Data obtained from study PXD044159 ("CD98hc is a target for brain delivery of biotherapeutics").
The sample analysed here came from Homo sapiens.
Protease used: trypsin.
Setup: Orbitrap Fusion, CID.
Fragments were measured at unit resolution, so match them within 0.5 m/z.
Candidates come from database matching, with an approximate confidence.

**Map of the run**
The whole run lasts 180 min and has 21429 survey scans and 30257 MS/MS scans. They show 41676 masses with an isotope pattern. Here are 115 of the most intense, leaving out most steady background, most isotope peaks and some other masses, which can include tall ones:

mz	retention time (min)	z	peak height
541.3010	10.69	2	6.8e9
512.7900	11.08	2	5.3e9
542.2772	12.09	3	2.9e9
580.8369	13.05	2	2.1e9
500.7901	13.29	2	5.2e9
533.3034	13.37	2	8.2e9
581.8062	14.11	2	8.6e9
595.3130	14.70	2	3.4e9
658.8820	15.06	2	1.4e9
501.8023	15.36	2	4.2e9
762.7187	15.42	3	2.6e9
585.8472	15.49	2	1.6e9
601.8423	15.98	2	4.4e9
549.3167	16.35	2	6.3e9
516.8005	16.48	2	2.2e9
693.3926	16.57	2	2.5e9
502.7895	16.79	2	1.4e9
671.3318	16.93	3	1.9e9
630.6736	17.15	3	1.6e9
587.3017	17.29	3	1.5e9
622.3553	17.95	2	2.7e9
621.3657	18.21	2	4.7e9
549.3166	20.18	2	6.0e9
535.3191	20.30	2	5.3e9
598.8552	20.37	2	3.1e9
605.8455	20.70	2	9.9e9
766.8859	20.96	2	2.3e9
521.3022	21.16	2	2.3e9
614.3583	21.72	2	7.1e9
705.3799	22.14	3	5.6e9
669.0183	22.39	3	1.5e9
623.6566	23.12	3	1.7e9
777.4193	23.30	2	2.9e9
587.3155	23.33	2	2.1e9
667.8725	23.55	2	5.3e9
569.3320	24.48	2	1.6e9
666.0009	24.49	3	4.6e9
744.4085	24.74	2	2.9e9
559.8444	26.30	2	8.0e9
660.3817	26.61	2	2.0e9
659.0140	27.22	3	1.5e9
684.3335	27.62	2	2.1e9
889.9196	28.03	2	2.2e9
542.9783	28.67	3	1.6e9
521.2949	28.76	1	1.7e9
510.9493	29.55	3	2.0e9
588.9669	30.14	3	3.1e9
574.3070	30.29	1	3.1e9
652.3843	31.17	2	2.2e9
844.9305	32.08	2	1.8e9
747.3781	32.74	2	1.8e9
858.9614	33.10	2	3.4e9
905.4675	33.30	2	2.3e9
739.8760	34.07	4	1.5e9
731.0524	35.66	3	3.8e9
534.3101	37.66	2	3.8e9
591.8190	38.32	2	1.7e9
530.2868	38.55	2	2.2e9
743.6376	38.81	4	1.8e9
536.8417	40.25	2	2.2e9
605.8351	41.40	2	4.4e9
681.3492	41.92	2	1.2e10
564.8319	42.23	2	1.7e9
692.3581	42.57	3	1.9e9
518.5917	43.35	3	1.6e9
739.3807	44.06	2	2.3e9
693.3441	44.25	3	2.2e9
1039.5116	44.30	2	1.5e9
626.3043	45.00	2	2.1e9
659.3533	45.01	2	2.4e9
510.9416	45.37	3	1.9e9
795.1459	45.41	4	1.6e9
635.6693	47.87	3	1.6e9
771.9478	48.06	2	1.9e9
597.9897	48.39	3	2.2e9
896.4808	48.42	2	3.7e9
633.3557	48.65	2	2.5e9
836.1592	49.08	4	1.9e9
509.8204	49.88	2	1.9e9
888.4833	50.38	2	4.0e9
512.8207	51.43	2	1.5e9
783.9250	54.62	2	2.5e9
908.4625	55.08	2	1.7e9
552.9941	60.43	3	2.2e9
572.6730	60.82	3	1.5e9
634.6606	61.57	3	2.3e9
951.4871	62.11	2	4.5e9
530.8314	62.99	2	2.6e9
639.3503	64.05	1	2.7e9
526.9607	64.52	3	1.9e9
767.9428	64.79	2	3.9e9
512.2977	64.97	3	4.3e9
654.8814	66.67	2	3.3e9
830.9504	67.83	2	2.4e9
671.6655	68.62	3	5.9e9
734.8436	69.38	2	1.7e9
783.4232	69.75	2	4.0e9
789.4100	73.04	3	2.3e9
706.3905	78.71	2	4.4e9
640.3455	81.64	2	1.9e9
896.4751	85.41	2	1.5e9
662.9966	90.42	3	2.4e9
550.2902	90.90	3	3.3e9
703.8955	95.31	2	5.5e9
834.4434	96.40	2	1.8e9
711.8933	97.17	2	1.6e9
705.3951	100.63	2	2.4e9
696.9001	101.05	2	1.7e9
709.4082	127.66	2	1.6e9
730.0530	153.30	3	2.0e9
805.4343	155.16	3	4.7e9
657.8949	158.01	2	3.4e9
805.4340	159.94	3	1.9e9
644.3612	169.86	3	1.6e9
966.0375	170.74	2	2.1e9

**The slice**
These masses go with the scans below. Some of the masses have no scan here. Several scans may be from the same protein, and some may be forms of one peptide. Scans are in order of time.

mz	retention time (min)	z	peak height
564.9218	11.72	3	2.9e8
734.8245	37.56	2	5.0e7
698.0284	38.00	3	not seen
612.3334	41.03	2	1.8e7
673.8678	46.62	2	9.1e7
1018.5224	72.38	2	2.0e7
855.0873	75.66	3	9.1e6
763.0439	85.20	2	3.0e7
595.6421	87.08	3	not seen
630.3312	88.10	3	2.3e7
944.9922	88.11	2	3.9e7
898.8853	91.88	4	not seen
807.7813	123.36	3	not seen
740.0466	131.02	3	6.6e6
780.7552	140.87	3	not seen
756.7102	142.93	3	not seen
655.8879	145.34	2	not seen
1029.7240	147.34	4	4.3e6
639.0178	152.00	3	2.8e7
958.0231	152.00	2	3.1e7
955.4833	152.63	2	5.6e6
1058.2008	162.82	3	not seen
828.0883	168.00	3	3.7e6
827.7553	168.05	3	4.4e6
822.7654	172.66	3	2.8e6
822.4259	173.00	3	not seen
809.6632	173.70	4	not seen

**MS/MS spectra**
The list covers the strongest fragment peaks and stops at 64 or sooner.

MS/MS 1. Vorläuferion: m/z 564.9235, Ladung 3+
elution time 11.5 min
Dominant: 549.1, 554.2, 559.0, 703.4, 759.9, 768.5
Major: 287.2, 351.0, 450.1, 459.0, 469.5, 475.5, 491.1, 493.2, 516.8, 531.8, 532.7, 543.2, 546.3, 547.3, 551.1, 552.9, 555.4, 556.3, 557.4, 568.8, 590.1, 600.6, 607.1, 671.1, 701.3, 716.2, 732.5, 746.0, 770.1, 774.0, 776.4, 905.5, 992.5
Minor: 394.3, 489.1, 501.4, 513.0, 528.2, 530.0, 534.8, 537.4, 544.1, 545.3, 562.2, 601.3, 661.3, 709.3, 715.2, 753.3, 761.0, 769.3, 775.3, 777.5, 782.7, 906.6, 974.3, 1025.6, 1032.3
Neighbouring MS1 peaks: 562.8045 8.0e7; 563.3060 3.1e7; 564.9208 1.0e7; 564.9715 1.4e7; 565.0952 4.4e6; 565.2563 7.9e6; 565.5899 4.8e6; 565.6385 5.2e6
Peak annotations: none
Suggested sequence: no reliable match

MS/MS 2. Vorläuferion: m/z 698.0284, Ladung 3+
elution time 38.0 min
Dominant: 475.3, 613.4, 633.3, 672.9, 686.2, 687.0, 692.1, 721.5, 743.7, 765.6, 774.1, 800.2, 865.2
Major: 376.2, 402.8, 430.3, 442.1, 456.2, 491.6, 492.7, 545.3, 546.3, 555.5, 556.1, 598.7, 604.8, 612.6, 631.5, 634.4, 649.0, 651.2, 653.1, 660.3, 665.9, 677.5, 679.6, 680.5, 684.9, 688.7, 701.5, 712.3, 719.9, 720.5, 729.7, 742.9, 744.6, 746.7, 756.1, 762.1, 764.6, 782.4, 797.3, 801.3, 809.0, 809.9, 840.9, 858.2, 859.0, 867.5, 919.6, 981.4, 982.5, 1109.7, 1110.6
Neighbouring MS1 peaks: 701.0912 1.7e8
Peak annotations: precursor-H2O+++ (692.1) | b9++ (613.4) | y4+ (633.3) | y2+ (475.3) | y1+ (376.2) | y7+ (981.4) | b3+ (545.3) | b8++ or y8++ (556.1) | y5+ (720.5) | b14++ (859.0) | b7++ or y7++ (491.6) | y8+ (1110.6) | y6+ (867.5) | b2+ (430.3)
Suggested sequence: [TMT6plex]-EADQTHAQ[Deamidated]NFSSAVK[TMT6plex] (0.55); else [TMT6plex]-EADQTHAQN[Deamidated]FSSAVK[TMT6plex] (0.25)
Source protein: Transmembrane protein 201 (TMEM201, Q5SNT2)

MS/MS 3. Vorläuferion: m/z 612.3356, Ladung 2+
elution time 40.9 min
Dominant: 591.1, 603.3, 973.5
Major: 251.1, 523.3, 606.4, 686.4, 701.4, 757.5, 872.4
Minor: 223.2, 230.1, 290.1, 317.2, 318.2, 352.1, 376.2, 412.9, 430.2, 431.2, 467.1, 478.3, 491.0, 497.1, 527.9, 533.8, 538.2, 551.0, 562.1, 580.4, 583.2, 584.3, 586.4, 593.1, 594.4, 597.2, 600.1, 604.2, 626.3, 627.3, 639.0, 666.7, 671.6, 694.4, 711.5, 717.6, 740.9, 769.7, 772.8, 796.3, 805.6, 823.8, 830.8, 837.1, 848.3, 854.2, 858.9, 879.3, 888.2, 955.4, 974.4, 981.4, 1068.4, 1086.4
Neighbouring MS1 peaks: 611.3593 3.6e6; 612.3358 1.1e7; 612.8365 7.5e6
Peak annotations: precursor-H2O++ (603.3) | y6+ (973.5) | b2+ (251.1) | y5+ (872.4) | y2+ (523.3) | y3+ (686.4) | y4+ (757.5) | b6+ (701.4) | y6+ isotope (974.4) | y1+ (376.2) | b5+ (538.2) | y7+ (1086.4) | b7+ (848.3) | b3+ (352.1)
Suggested sequence: HLTDAYFK[TMT6plex] (0.99)
Source protein: Large ribosomal subunit protein eL6 (RPL6, Q02878)

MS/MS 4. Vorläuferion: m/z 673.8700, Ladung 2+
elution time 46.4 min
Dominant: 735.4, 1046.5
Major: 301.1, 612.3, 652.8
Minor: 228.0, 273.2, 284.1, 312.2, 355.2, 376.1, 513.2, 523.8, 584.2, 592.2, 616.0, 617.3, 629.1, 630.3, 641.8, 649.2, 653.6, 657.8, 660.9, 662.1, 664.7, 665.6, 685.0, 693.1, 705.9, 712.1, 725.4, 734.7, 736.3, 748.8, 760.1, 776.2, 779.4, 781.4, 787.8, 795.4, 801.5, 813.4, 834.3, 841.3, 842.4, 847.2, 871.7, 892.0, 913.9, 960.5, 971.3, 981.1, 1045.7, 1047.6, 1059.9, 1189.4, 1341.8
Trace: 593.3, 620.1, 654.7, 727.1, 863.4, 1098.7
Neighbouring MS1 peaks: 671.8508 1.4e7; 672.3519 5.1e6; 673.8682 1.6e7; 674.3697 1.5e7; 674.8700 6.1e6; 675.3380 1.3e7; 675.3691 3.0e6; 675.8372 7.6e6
Peak annotations: y7+ (1046.5) | y4+ (735.4) | b2+ (301.1) | b5+ (612.3) | y7++ (523.8) | b2-NH3+ (284.1) | y7+ isotope (1047.6) | b4+ (513.2) | b8+ (971.3) | precursor-H2O++ (664.7) | y4+ isotope (736.3) | y5+ (834.3) | y1+ (376.1) | a2+ (273.2) | a5+ (584.2)
Suggested sequence: YHPDVPYVK[TMT6plex] (0.99)
Source protein: Band 3 anion transport protein (SLC4A1, P02730)

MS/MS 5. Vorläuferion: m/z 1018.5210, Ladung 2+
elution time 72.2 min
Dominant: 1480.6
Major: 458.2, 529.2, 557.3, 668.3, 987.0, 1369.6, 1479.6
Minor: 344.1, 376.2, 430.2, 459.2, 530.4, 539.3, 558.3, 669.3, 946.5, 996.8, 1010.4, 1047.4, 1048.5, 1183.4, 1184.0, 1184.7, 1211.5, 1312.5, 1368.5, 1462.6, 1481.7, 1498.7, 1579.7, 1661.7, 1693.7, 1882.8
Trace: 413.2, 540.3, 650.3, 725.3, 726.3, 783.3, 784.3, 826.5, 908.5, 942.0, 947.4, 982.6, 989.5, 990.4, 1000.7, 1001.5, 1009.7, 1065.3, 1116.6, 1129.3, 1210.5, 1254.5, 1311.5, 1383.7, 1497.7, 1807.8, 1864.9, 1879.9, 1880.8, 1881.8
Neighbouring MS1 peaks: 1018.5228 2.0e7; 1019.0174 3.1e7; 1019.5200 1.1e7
Peak annotations: b11-NH3+ (1480.6) | y10+ (1479.6) | b3+ (557.3) | b2+ (458.2) | y3+ (668.3) | a3+ (529.2) | b3+ isotope (558.3) | b10+ (1368.5) | b11-NH3+ isotope (1481.7) | precursor-NH3++ (1010.4) | y3+ isotope (669.3) | y2+ or b3-H2O+ (539.3) | y1+ (376.2) | a2+ (430.2) | b2+ isotope (459.2) | y6+ (1047.4) | y10-NH3+ (1462.6) | b1+ (344.1) | y5+ (946.5) | y7+ (1210.5) | b11+ (1497.7) | y4+ (783.3) | b6+ (826.5) | y3-H2O+ (650.3) | b5+ (725.3) | y5+ isotope (947.4) | y8+ (1311.5) | b7+ (989.5)
Suggested sequence: [TMT6plex]-NNVPATYTYDEYK[TMT6plex] (0.99)
Source protein: Collagen alpha-2(VIII) chain (COL8A2, P25067)

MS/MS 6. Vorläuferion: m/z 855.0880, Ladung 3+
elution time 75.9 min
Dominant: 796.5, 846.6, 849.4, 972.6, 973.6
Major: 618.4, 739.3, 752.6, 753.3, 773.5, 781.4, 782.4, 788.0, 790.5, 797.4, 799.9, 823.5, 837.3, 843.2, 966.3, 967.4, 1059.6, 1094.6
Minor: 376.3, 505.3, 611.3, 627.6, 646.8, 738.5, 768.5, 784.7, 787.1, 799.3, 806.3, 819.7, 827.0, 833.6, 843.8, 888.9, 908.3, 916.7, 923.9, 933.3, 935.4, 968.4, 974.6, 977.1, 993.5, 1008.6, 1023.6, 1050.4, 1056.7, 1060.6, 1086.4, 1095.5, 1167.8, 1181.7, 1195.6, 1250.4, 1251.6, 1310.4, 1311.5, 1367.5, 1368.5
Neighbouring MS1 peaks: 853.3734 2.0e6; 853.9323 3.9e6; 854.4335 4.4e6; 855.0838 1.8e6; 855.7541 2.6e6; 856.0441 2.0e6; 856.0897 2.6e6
Peak annotations: b13++ (796.5) | y7+ (972.6) | precursor-H2O+++ (849.4) | b6+ (966.3) | y8+ (1059.6) | b12++ (753.3) | y3+ (618.4) | y14++ (799.9) | b6+ isotope (967.4) | y1+ (376.3) | y10++ (627.6) | y8+ isotope (1060.6) | b11+ (1367.5) | b11+ isotope (1368.5) | b15++ (888.9) | b10-H2O++ (646.8) | b7+ (1023.6) | y2+ (505.3)
Suggested sequence: [TMT6plex]-FC[Carbamidomethyl]EQGDGGTEGHSPSGILEK[TMT6plex] (0.99)
Source protein: Band 3 anion transport protein (SLC4A1, P02730)

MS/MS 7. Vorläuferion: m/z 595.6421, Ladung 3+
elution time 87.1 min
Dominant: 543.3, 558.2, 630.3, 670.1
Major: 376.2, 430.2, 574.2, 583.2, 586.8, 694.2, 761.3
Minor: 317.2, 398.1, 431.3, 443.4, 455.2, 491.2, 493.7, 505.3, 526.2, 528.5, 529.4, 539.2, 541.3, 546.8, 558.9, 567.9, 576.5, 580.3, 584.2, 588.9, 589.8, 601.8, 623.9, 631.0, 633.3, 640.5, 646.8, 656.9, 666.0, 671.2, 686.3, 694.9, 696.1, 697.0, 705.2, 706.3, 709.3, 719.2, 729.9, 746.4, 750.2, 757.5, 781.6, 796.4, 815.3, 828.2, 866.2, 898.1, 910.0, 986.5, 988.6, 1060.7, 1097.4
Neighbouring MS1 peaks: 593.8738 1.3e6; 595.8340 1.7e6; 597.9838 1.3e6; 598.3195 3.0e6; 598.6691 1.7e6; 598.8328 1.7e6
Peak annotations: y8++ (558.2) | b9+ (670.1) | y10++ (630.3) | y1+ (376.2) | b8+ (583.2) | y9++ (601.8) | b7+ (526.2) | b9+ isotope (671.2) | y13++ (729.9) | y3+ (633.3) | b13++ (541.3) | y12++ (694.9) | y2+ (505.3) | y11++ (666.0) | b6+ (455.2) | b5+ (398.1) | b10-H2O+ (709.3)
Suggested sequence: [Acetyl]-AAAAAGAGSGPWAAQEK[TMT6plex] (0.99)
Source protein: Vacuolar fusion protein CCZ1 homolog (CCZ1, P86791)

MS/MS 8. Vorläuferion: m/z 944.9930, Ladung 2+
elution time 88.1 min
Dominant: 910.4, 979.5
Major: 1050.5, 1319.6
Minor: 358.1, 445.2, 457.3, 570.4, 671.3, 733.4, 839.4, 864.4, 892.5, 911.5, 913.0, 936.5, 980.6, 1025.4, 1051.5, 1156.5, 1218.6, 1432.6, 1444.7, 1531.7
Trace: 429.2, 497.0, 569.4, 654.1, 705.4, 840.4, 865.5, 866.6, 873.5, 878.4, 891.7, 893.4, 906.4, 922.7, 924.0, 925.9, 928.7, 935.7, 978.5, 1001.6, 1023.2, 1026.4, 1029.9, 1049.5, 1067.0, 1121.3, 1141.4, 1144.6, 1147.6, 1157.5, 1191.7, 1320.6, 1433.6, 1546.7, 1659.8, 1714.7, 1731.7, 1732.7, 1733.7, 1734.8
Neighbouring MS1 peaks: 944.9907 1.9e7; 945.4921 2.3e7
Peak annotations: y9+ (910.4) | b6+ (979.5) | y12+ (1319.6) | b7+ (1050.5) | y13+ (1432.6) | b3+ (570.4) | y8+ (839.4) | b4+ (733.4) | y9-H2O+ (892.5) | b2+ (457.3) | b9+ (1218.6) | y14+ (1531.7) | y10+ (1025.4) | y11+ (1156.5) | y9+ isotope (911.5) | b1+ (358.1) | y6+ (671.3) | b5+ (864.4) | b6+ isotope (980.6) | y4+ (445.2) | b11+ (1444.7) | b7+ isotope (1051.5) | y13+ isotope (1433.6) | b14+ (1714.7) | y12+ isotope (1320.6) | y8+ isotope (840.4) | y10+ isotope (1026.4) | a2+ (429.2) | y11+ isotope (1157.5) | a4+ (705.4) | b8+ (1147.6) | b5+ isotope (865.5)
Suggested sequence: [TMT6plex]-QVIYMDAPAPENGVR (0.99)
Source protein: Laminin subunit alpha-1 (LAMA1, P25391)

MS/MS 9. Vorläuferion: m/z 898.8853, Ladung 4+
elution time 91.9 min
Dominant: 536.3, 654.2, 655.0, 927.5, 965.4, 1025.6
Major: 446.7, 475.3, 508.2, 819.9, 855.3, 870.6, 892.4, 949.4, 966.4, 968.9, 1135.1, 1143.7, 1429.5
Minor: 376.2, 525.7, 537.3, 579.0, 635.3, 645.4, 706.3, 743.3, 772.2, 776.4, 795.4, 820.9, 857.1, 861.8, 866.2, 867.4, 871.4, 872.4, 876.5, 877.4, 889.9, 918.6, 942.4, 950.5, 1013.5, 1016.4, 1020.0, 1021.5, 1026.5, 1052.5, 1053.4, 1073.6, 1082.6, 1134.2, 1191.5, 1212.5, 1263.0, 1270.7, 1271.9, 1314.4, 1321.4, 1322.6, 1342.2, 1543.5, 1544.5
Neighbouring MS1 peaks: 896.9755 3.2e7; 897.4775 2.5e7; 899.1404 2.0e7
Peak annotations: y9++ (654.2) | y2+ (536.3) | b6+ (965.4) | y15++ (927.5) | y17++ (1025.6) | b13++ (870.6) | y5++ (446.7) | y12++ (819.9) | b16-H2O++ (968.9) | b6+ isotope (966.4) | b19++ (1143.7) | b2+ (508.2) | y13++ (855.3) | y6+ (949.4) | y6++ (475.3) | y5+ (892.4) | b10+ (1429.5) | y11++ (776.4) | b5+ (866.2) | b14-H2O++ or y14-H2O++ (889.9) | y3+ (635.3) | y7++ (525.7) | y18++ (1082.6) | y22++ (1314.4) | b4+ (706.3) | b7+ (1052.5) | b11+ or y26++ (1543.5) | b8+ (1212.5) | y6+ isotope (950.5) | b15++ (942.4) | b23-H2O++ (1342.2) | y4+ (795.4) | b17++ (1021.5) | y2+ isotope (537.3) | y18-H2O++ (1073.6) | b22++ (1322.6) | b7+ isotope (1053.4) | y17-H2O++ (1016.4) | y1+ (376.2)
Suggested sequence: [TMT6plex]-DYPTC[Carbamidomethyl]VSC[Carbamidomethyl]GC[Carbamidomethyl]NPVGSASDEPC[Carbamidomethyl]TGPC[Carbamidomethyl]VC[Carbamidomethyl]K[TMT6plex] (0.99)
Source protein: Laminin subunit alpha-1 (LAMA1, P25391)

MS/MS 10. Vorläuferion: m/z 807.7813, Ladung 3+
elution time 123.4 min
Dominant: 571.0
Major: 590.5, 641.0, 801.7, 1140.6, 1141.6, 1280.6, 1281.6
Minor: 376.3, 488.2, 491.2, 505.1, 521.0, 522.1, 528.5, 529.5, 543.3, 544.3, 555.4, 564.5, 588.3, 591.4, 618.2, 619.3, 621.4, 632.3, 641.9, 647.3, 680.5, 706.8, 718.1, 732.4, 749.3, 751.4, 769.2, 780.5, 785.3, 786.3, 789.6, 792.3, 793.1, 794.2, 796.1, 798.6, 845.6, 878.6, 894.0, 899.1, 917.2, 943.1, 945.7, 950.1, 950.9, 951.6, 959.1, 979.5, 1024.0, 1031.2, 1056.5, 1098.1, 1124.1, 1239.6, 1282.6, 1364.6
Peak annotations: y8++ (571.0) | b10++ (641.0) | y8+ (1140.6) | b10+ (1280.6) | y8+ isotope (1141.6) | b9++ (590.5) | b10+ isotope (1281.6) | y1+ (376.3) | b5+ (769.2) | y2+ (505.1) | y3+ (618.2) | b2+ or y2-NH3+ (488.2) | b13-H2O++ (793.1) | b5-H2O+ (751.4) | b7+ (979.5) | y9++ (621.4) | b14++ (845.6) | b11-H2O++ (680.5)
Suggested sequence: [TMT6plex]-EEPPSPIEATPPQSLLEK[TMT6plex] via the M+1 peak (0.99)
Source protein: Lysine-specific demethylase PHF2 (PHF2, O75151)

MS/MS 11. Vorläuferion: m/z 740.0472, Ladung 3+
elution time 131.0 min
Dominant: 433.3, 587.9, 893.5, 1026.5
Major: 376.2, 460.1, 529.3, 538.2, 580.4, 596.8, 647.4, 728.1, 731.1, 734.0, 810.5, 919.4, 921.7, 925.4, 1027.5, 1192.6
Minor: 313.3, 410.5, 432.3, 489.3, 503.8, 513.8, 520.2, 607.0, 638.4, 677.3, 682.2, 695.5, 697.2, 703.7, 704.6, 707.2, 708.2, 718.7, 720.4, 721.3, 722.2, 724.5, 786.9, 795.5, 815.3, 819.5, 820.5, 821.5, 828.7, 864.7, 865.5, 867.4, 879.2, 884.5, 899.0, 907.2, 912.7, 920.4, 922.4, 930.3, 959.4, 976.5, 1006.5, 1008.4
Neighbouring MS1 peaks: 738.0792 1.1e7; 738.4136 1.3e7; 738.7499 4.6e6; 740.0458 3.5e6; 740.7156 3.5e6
Peak annotations: b9-H2O++ (587.9) | y2+ (433.3) | b14++ (893.5) | y7+ (1026.5) | b6+ (919.4) | b10++ (647.4) | y3+ (580.4) | b15++ (921.7) | y1+ (376.2) | y6+ (925.4) | b9++ (596.8) | y5+ (810.5) | b8-H2O++ (538.2) | b9+ (1192.6) | y7+ isotope (1027.5) | y4+ (695.5) | b14-H2O++ (884.5) | b6+ isotope (920.4) | y7++ (513.8) | b7+ (1006.5) | y9++ (607.0) | b4+ (707.2) | b10-H2O++ (638.4) | b2+ (432.3)
Suggested sequence: [TMT6plex]-DSQFLVSSVTDDDFGK[TMT6plex] (0.99)
Source protein: NF-X1-type zinc finger protein NFXL1 (NFXL1, Q6ZNB6)

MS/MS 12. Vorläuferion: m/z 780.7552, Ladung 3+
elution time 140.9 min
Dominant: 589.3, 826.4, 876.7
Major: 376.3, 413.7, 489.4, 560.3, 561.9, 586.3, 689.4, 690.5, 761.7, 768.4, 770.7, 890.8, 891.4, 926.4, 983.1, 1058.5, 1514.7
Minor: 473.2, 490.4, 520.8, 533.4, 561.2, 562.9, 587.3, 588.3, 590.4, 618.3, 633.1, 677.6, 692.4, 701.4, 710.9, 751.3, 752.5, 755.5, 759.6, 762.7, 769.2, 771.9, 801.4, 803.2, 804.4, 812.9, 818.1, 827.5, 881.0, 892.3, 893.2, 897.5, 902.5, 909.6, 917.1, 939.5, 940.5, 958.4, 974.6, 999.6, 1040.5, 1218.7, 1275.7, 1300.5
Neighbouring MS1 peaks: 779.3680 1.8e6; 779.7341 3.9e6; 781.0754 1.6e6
Peak annotations: y13++ (876.7) | b3+ (589.3) | y5+ (826.4) | y4+ (689.4) | b14++ (926.4) | y3+ (560.3) | y1+ (376.3) | b15++ (983.1) | y2+ (489.4) | y5++ (413.7) | b7+ (1058.5) | b11+ (1514.7) | y11++ (770.7) | y4+ isotope (690.5) | b13++ (890.8) | b8++ (586.3) | y3+ isotope (561.2) | y5+ isotope (827.5) | b5+ (801.4) | y15++ (999.6) | b9+ (1300.5) | y7+ (1040.5) | b3+ isotope (590.4) | y6+ (939.5) | b10-H2O++ (692.4) | b10++ (701.4)
Suggested sequence: [TMT6plex]-IMDPDEQLETLHEALK[TMT6plex] (0.99)
Source protein: N-chimaerin (CHN1, P15882)

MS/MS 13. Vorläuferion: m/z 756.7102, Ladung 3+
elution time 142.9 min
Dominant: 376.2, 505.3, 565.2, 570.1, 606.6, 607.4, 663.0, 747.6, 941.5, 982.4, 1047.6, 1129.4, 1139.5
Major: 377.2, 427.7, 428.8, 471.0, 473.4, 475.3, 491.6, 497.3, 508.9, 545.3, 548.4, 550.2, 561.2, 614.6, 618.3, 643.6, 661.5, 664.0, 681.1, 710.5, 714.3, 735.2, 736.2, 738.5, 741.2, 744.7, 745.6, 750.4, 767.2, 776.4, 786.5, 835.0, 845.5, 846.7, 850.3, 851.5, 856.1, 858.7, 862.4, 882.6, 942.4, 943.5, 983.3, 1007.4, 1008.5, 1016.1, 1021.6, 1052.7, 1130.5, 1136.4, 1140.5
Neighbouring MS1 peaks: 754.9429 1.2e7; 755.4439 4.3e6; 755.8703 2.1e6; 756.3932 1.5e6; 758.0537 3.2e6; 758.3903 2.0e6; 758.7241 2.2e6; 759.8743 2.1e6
Peak annotations: y11+ (1139.5) | b7+ (1129.4) | b6+ (982.4) | b17++ (1047.6) | y9+ (941.5) | y5+ (545.3) | b6+ isotope (983.3) | b13++ (862.4) | y11+ isotope (1140.5) | b7+ isotope (1130.5)
Suggested sequence: [TMT6plex]-DYVC[Carbamidomethyl]SQFPTPEAVLEGAR (0.90)
Source protein: Transcription elongation factor SPT6 (SUPT6H, Q7KZ85)

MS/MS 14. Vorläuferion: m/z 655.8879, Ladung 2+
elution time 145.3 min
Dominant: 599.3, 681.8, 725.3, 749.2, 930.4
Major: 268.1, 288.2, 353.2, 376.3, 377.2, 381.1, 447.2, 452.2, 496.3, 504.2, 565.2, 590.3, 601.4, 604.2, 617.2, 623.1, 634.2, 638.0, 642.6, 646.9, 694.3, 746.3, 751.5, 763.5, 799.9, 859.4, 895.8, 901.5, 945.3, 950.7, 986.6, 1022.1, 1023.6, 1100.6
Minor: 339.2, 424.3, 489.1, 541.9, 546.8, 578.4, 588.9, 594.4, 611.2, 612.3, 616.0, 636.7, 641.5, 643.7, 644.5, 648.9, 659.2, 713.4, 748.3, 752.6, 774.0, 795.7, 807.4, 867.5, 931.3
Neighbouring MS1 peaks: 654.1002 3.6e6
Peak annotations: y11++ or y5-H2O+ (599.3) | y8+ (930.4) | y7+ (859.4) | y6+ (746.3) | precursor-H2O++ (646.9) | y10+ (1100.6) | y5+ (617.2) | a4+ (353.2) | y2+ (288.2) | y4+ (504.2) | b7+ (694.3) | b10+ (1023.6) | b5+ (452.2) | b3+ (268.1) | b6+ (565.2) | b4+ (381.1) | y8+ isotope (931.3) | a5+ (424.3) | b8+ (807.4)
Suggested sequence: LPGIALELSELR (0.99)
Source protein: Laminin subunit alpha-1 (LAMA1, P25391)

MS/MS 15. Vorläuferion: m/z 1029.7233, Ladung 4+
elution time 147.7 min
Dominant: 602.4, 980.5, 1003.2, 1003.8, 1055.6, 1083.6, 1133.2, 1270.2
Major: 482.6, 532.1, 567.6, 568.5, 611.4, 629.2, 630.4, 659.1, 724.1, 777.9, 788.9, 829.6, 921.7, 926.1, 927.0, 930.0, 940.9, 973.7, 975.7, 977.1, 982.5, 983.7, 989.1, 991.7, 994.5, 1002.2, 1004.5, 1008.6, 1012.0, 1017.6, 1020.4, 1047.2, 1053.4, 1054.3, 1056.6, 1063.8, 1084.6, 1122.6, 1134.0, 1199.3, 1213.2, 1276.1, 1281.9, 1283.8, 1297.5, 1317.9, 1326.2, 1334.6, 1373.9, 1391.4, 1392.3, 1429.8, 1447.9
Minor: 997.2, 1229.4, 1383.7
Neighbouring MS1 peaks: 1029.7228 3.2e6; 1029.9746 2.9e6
Peak annotations: b16++ (1055.6) | y19++ (1083.6) | y20++ (1133.2) | y22++ (1270.2) | y18++ (1003.8) | y8+ (975.7) | b14++ (926.1) | y23++ (1334.6) | y24++ (1391.4) | y21++ (1213.2) | b7+ (1063.8) | y25++ or b11+ (1447.9) | y5-H2O+ or b9++ (611.4)
Suggested sequence: [TMT6plex]-LHPEEEVASLLENC[Carbamidomethyl]VC[Carbamidomethyl]PPGTVGFSC[Carbamidomethyl]QDC[Carbamidomethyl]APGYHR via the M+1 peak (0.85)
Source protein: Laminin subunit alpha-1 (LAMA1, P25391)

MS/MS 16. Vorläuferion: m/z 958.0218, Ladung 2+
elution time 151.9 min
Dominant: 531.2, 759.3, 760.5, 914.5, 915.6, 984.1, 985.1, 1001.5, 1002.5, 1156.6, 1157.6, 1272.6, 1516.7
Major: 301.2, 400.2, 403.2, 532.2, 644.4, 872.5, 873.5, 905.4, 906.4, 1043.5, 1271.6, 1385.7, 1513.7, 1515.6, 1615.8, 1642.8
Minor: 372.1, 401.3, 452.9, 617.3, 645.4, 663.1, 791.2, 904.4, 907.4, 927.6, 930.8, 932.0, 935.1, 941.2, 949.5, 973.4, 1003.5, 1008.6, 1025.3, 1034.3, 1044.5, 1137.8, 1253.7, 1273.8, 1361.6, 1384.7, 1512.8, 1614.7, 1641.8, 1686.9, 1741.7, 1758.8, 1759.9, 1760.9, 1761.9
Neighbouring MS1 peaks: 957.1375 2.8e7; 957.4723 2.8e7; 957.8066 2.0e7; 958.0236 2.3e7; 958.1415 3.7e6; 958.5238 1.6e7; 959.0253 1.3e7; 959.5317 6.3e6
Peak annotations: b5+ (759.3) | b7+ (1001.5) | y8+ (914.5) | y10+ (1156.6) | b3+ (531.2) | y11+ (1271.6) | b2+ (400.2) | b4+ (644.4) | b6+ (872.5) | b3+ isotope (532.2) | y3+ (403.2) | y9+ (1043.5) | b1+ (301.2) | y13+ (1515.6) | y11-H2O+ (1253.7) | y12+ (1384.7) | a2+ (372.1) | y5+ (617.3) | y9+ isotope (1044.5) | y14+ (1614.7) | b12+ (1512.8) | b13+ (1641.8)
Suggested sequence: [TMT6plex]-AVMIDLEPTVVDEVR (0.99)
Source protein: Tubulin alpha-8 chain (TUBA8, Q9NY65)

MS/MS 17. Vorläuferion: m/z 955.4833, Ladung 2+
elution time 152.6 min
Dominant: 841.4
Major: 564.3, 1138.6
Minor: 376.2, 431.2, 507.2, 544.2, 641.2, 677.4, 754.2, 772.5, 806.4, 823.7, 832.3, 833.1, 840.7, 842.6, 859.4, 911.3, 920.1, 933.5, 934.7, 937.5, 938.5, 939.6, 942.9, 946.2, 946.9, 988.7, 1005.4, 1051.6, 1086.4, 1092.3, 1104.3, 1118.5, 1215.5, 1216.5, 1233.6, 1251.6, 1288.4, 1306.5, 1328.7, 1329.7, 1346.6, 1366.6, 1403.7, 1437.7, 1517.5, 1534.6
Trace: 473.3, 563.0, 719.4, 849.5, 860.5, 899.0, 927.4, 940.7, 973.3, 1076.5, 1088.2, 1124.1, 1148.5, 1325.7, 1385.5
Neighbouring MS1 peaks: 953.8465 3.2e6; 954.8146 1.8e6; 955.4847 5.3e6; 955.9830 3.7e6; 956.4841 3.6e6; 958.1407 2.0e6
Peak annotations: y13++ (841.4) | y3+ (564.3) | y8+ (1138.6) | y4+ (677.4) | b12+ (1346.6) | y5+ (806.4) | y1+ (376.2) | y6+ (937.5) | y7+ (1051.6) | b14+ (1534.6) | b7+ (772.5) | y10+ (1366.6) | b10+ (1104.3) | y9+ (1251.6) | b11+ (1233.6) | b10-H2O+ (1086.4) | b6-H2O+ (641.2) | y2+ (507.2) | b11-H2O+ (1215.5) | b12-NH3+ (1329.7) | y11+ (1437.7) | b5+ (544.2) | y6+ isotope (938.5) | b8+ (859.4) | b12-H2O+ (1328.7) | b13+ (1403.7) | b4+ (473.3) | y11++ (719.4) | a10+ (1076.5)
Suggested sequence: EVPFADLSNMEIGMK[TMT6plex] (0.99)
Source protein: Scaffold protein ILK (ILK, Q13418)

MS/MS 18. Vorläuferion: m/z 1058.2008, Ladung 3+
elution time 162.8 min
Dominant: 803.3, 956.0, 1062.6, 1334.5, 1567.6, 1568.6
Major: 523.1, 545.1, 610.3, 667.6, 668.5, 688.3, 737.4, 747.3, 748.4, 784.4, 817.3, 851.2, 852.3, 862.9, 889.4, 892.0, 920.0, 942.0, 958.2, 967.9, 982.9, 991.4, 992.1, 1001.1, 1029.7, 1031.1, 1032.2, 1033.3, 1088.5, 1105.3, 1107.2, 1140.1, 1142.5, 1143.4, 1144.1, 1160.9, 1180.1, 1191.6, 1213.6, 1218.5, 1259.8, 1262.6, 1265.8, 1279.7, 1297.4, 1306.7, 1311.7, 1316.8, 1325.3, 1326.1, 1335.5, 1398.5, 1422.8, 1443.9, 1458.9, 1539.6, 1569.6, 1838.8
Peak annotations: y7+ (1062.6) | b10+ (1334.5) | b15++ (956.0) | b5+ (747.3) | y9+ (1262.6) | y4+ (737.4) | b13++ (817.3) | b10++ (667.6) | y8+ (1191.6) | y23++ (1422.8) | b4+ or b9++ (610.3) | b10+ isotope (1335.5) | b20++ (1218.5) | y19++ (1213.6) | y14++ (920.0) | b19++ (1160.9) | b8+ (1088.5) | b16++ (991.4) | y14+ (1838.8) | b5+ isotope (748.4)
Suggested sequence: [TMT6plex]-VPLAHPEDMDPSDNYAEPIDTIFK[TMT6plex] (0.99)
Source protein: Rho GTPase-activating protein 5 (ARHGAP5, Q13017)

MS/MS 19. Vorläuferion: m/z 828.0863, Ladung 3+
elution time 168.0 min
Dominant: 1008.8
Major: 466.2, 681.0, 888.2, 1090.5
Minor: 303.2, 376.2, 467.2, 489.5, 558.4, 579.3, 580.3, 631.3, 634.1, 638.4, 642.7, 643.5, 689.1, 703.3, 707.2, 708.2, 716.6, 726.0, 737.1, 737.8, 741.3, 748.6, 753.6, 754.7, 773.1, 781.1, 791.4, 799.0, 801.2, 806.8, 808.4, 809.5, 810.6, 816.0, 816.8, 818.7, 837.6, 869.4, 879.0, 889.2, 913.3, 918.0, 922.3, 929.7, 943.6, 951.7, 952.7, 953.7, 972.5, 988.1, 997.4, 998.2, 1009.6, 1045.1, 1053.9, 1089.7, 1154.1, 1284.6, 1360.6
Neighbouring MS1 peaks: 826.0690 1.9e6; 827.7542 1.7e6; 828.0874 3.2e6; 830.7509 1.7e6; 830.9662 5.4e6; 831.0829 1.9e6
Peak annotations: b15++ (1008.8) | y3+ (466.2) | b13++ (888.2) | b16++ (1090.5) | y4+ (579.3) | b12++ (837.6) | b10++ (716.6) | b13-H2O++ (879.0) | y6+ (808.4) | b11++ (781.1) | y5+ (707.2) | b9++ (642.7) | y4+ isotope (580.3) | b17++ (1154.1) | y3+ isotope (467.2) | y2+ (303.2) | b9+ (1284.6) | y6-NH3+ (791.4)
Suggested sequence: [TMT6plex]-QAQELEENLM[Oxidation]ELTQIYQR via the M+1 peak (0.65); else [TMT6plex]-Q[Deamidated]AQELEENLM[Oxidation]ELTQIYQR (0.20)
Source protein: Apolipoprotein L3 (APOL3, O95236)

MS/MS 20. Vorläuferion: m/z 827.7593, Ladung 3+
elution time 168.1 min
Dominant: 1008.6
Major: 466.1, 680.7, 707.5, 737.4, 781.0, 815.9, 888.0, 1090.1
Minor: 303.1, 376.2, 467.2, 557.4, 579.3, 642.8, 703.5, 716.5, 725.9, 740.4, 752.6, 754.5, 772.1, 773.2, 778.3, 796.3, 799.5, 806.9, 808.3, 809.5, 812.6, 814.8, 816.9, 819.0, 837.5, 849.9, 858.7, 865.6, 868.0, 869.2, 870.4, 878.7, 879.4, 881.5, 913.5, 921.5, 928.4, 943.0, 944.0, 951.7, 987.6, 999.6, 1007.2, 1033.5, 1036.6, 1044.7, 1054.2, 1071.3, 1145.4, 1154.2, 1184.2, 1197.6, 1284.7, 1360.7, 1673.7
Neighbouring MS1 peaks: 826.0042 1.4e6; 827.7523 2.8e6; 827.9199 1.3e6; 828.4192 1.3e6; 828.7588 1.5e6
Peak annotations: b15++ (1008.6) | y3+ (466.1) | y5+ or b10-H2O++ (707.5) | b16++ (1090.1) | b13++ (888.0) | b11++ (781.0) | b9++ (642.8) | y6+ (808.3) | b12++ (837.5) | b10++ (716.5) | y4+ (579.3) | b17++ (1154.2) | b9+ (1284.7) | y9+ (1197.6) | b6+ (928.4) | b15-H2O++ (999.6) | b5+ (799.5) | b14-H2O++ (943.0) | b12+ (1673.7) | y3+ isotope (467.2) | y7+ (921.5) | y8-NH3+ (1033.5) | y2+ (303.1) | b3+ (557.4)
Suggested sequence: [TMT6plex]-QAQELEENLM[Oxidation]ELTQIYQR (0.90)
Source protein: Apolipoprotein L3 (APOL3, O95236)

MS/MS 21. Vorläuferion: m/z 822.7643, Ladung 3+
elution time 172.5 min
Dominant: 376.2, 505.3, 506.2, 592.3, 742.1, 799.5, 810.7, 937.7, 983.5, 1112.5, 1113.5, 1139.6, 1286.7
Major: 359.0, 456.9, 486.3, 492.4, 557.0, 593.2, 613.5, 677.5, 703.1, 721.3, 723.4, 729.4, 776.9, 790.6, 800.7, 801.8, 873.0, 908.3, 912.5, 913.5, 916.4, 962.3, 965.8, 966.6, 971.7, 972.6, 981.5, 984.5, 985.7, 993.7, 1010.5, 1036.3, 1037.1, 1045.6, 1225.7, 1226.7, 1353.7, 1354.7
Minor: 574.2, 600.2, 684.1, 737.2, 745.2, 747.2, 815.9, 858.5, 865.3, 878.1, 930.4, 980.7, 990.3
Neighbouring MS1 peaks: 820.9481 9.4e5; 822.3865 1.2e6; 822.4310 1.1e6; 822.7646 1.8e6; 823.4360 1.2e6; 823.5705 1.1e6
Peak annotations: b11++ or y10++ (742.1) | b14++ (937.7) | y3+ (592.3) | y1+ (376.2) | y7+ (1112.5) | y2+ (505.3) | b7+ or y6+ (983.5) | y7+ isotope (1113.5) | b12++ (799.5) | b9+ (1225.7) | b8++ (557.0) | b9++ (613.5) | b6+ (912.5) | b13++ (873.0) | b1+ (359.0) | y4+ (721.3) | b6+ isotope (913.5) | b9+ isotope (1226.7) | y3+ isotope (593.2) | y6++ or b7++ (492.4) | y9+ or b10+ (1353.7) | b10++ or y9++ (677.5) | b6++ (456.9) | y3-H2O+ (574.2) | b3+ (600.2)
Suggested sequence: [TMT6plex]-ELQAQIAELQEDFESEK[TMT6plex] via the M+1 peak (0.80); else [TMT6plex]-ELQAQ[Deamidated]IAELQEDFESEK[TMT6plex] (0.05)
Source protein: Myosin-10 (MYH10, P35580)

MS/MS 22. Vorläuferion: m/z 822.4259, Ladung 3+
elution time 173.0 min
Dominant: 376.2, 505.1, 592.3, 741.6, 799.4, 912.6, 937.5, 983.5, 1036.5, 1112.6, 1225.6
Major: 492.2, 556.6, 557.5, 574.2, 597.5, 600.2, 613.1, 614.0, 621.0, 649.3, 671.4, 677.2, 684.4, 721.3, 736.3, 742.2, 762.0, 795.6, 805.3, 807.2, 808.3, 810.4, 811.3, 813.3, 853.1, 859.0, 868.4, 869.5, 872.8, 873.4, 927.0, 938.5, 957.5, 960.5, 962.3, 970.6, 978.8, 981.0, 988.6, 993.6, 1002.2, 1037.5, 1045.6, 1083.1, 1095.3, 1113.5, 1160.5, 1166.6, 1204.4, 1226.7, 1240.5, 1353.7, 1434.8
Peak annotations: b7+ or y6+ (983.5) | y1+ (376.2) | y3+ (592.3) | y7+ or b8+ (1112.6) | y2+ (505.1) | b14++ (937.5) | b16-H2O++ (1036.5) | b9+ (1225.6) | b12++ or b5+ (799.4) | y10++ or b11++ (741.6) | b6+ (912.6) | b15++ (981.0) | b10+ or y9+ (1353.7) | y4+ (721.3) | b13++ (872.8) | b16++ (1045.6) | y8+ (1240.5) | b3+ (600.2) | y6++ or b7++ (492.2) | y9++ or b10++ (677.2) | b4+ (671.4) | y5+ (868.4) | b9+ isotope (1226.7) | y8++ (621.0) | y15-H2O++ (988.6)
Suggested sequence: [TMT6plex]-ELQAQIAELQEDFESEK[TMT6plex] (0.90)
Source protein: Myosin-10 (MYH10, P35580)

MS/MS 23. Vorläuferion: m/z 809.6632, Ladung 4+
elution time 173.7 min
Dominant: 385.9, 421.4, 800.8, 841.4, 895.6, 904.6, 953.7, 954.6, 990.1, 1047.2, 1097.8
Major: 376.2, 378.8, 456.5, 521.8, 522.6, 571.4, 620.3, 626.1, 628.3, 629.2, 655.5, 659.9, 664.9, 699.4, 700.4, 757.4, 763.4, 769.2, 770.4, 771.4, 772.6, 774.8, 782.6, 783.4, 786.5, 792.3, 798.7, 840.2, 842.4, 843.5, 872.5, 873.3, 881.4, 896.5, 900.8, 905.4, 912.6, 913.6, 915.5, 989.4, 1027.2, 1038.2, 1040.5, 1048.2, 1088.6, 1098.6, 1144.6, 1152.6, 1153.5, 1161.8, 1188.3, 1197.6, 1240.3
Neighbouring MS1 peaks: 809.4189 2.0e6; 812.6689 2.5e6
Peak annotations: y17++ (1097.8) | b7+ (841.4) | y16++ (1047.2) | y13++ (904.6) | y14++ or b25+++ (953.7) | b4+ (628.3) | b6+ (770.4) | b5+ (699.4) | y1+ (376.2) | b7+ isotope (842.4) | y18++ (1161.8) | y5+ (872.5) | y17-H2O++ (1088.6) | y15++ (989.4) | y4+ (757.4) | y18-H2O++ (1152.6) | y3+ (620.3) | b9+ (1040.5)
Suggested sequence: [TMT6plex]-GLIDAAAAQTDAVQDALEHLEDHQ[Deamidated]DK[TMT6plex] via the M+2 peak (0.90)
Source protein: Laminin subunit alpha-1 (LAMA1, P25391)

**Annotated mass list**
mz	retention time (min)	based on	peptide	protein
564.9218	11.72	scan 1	not assigned	-
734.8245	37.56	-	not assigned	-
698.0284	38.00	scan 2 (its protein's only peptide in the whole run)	[TMT6plex]-EADQTHAQ[Deamidated]NFSSAVK[TMT6plex] (site uncertain)	TMEM201 (rests on one peptide)
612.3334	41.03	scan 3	HLTDAYFK[TMT6plex]	RPL6
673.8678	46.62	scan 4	YHPDVPYVK[TMT6plex]	SLC4A1
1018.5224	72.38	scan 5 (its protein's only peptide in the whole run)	[TMT6plex]-NNVPATYTYDEYK[TMT6plex]	COL8A2 (rests on one peptide)
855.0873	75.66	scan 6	[TMT6plex]-FC[Carbamidomethyl]EQGDGGTEGHSPSGILEK[TMT6plex]	SLC4A1
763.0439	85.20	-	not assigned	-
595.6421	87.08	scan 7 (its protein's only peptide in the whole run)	[Acetyl]-AAAAAGAGSGPWAAQEK[TMT6plex]	CCZ1 (rests on one peptide)
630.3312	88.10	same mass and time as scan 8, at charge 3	[TMT6plex]-QVIYMDAPAPENGVR	LAMA1
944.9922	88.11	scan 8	[TMT6plex]-QVIYMDAPAPENGVR	LAMA1
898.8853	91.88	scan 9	[TMT6plex]-DYPTC[Carbamidomethyl]VSC[Carbamidomethyl]GC[Carbamidomethyl]NPVGSASDEPC[Carbamidomethyl]TGPC[Carbamidomethyl]VC[Carbamidomethyl]K[TMT6plex]	LAMA1
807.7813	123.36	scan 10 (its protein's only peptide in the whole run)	[TMT6plex]-EEPPSPIEATPPQSLLEK[TMT6plex] via the M+1 peak	PHF2 (rests on one peptide)
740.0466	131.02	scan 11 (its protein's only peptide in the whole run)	[TMT6plex]-DSQFLVSSVTDDDFGK[TMT6plex]	NFXL1 (rests on one peptide)
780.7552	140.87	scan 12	[TMT6plex]-IMDPDEQLETLHEALK[TMT6plex]	CHN1
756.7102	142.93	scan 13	[TMT6plex]-DYVC[Carbamidomethyl]SQFPTPEAVLEGAR	SUPT6H
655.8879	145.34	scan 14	LPGIALELSELR	LAMA1
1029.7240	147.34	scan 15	[TMT6plex]-LHPEEEVASLLENC[Carbamidomethyl]VC[Carbamidomethyl]PPGTVGFSC[Carbamidomethyl]QDC[Carbamidomethyl]APGYHR via the M+1 peak	LAMA1
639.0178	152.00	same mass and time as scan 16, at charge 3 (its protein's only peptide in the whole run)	[TMT6plex]-AVMIDLEPTVVDEVR	TUBA8 (rests on one peptide)
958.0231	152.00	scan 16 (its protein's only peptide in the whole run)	[TMT6plex]-AVMIDLEPTVVDEVR	TUBA8 (rests on one peptide)
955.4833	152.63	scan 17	EVPFADLSNMEIGMK[TMT6plex]	ILK
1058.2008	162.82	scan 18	[TMT6plex]-VPLAHPEDMDPSDNYAEPIDTIFK[TMT6plex]	ARHGAP5
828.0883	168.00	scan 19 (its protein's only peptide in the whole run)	[TMT6plex]-QAQELEENLM[Oxidation]ELTQIYQR via the M+1 peak (uncertain)	APOL3 (rests on one peptide)
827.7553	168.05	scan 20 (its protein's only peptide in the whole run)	[TMT6plex]-QAQELEENLM[Oxidation]ELTQIYQR	APOL3 (rests on one peptide)
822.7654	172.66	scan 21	[TMT6plex]-ELQAQIAELQEDFESEK[TMT6plex] via the M+1 peak (uncertain)	MYH10
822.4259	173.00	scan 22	[TMT6plex]-ELQAQIAELQEDFESEK[TMT6plex]	MYH10
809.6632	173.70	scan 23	[TMT6plex]-GLIDAAAAQTDAVQDALEHLEDHQ[Deamidated]DK[TMT6plex] via the M+2 peak	LAMA1

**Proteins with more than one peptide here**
- Scans 4 and 6: 2 peptides of Band 3 anion transport protein (SLC4A1, P02730). These scans cover residues 200-219 and 818-826 of its 911 residues.
- Scans 8, 9, 14, 15 and 23: 5 peptides of Laminin subunit alpha-1 (LAMA1, P25391). These scans cover residues 447-474, 1268-1282, 1349-1382, 1815-1840 and 1962-1973 of its 3075 residues.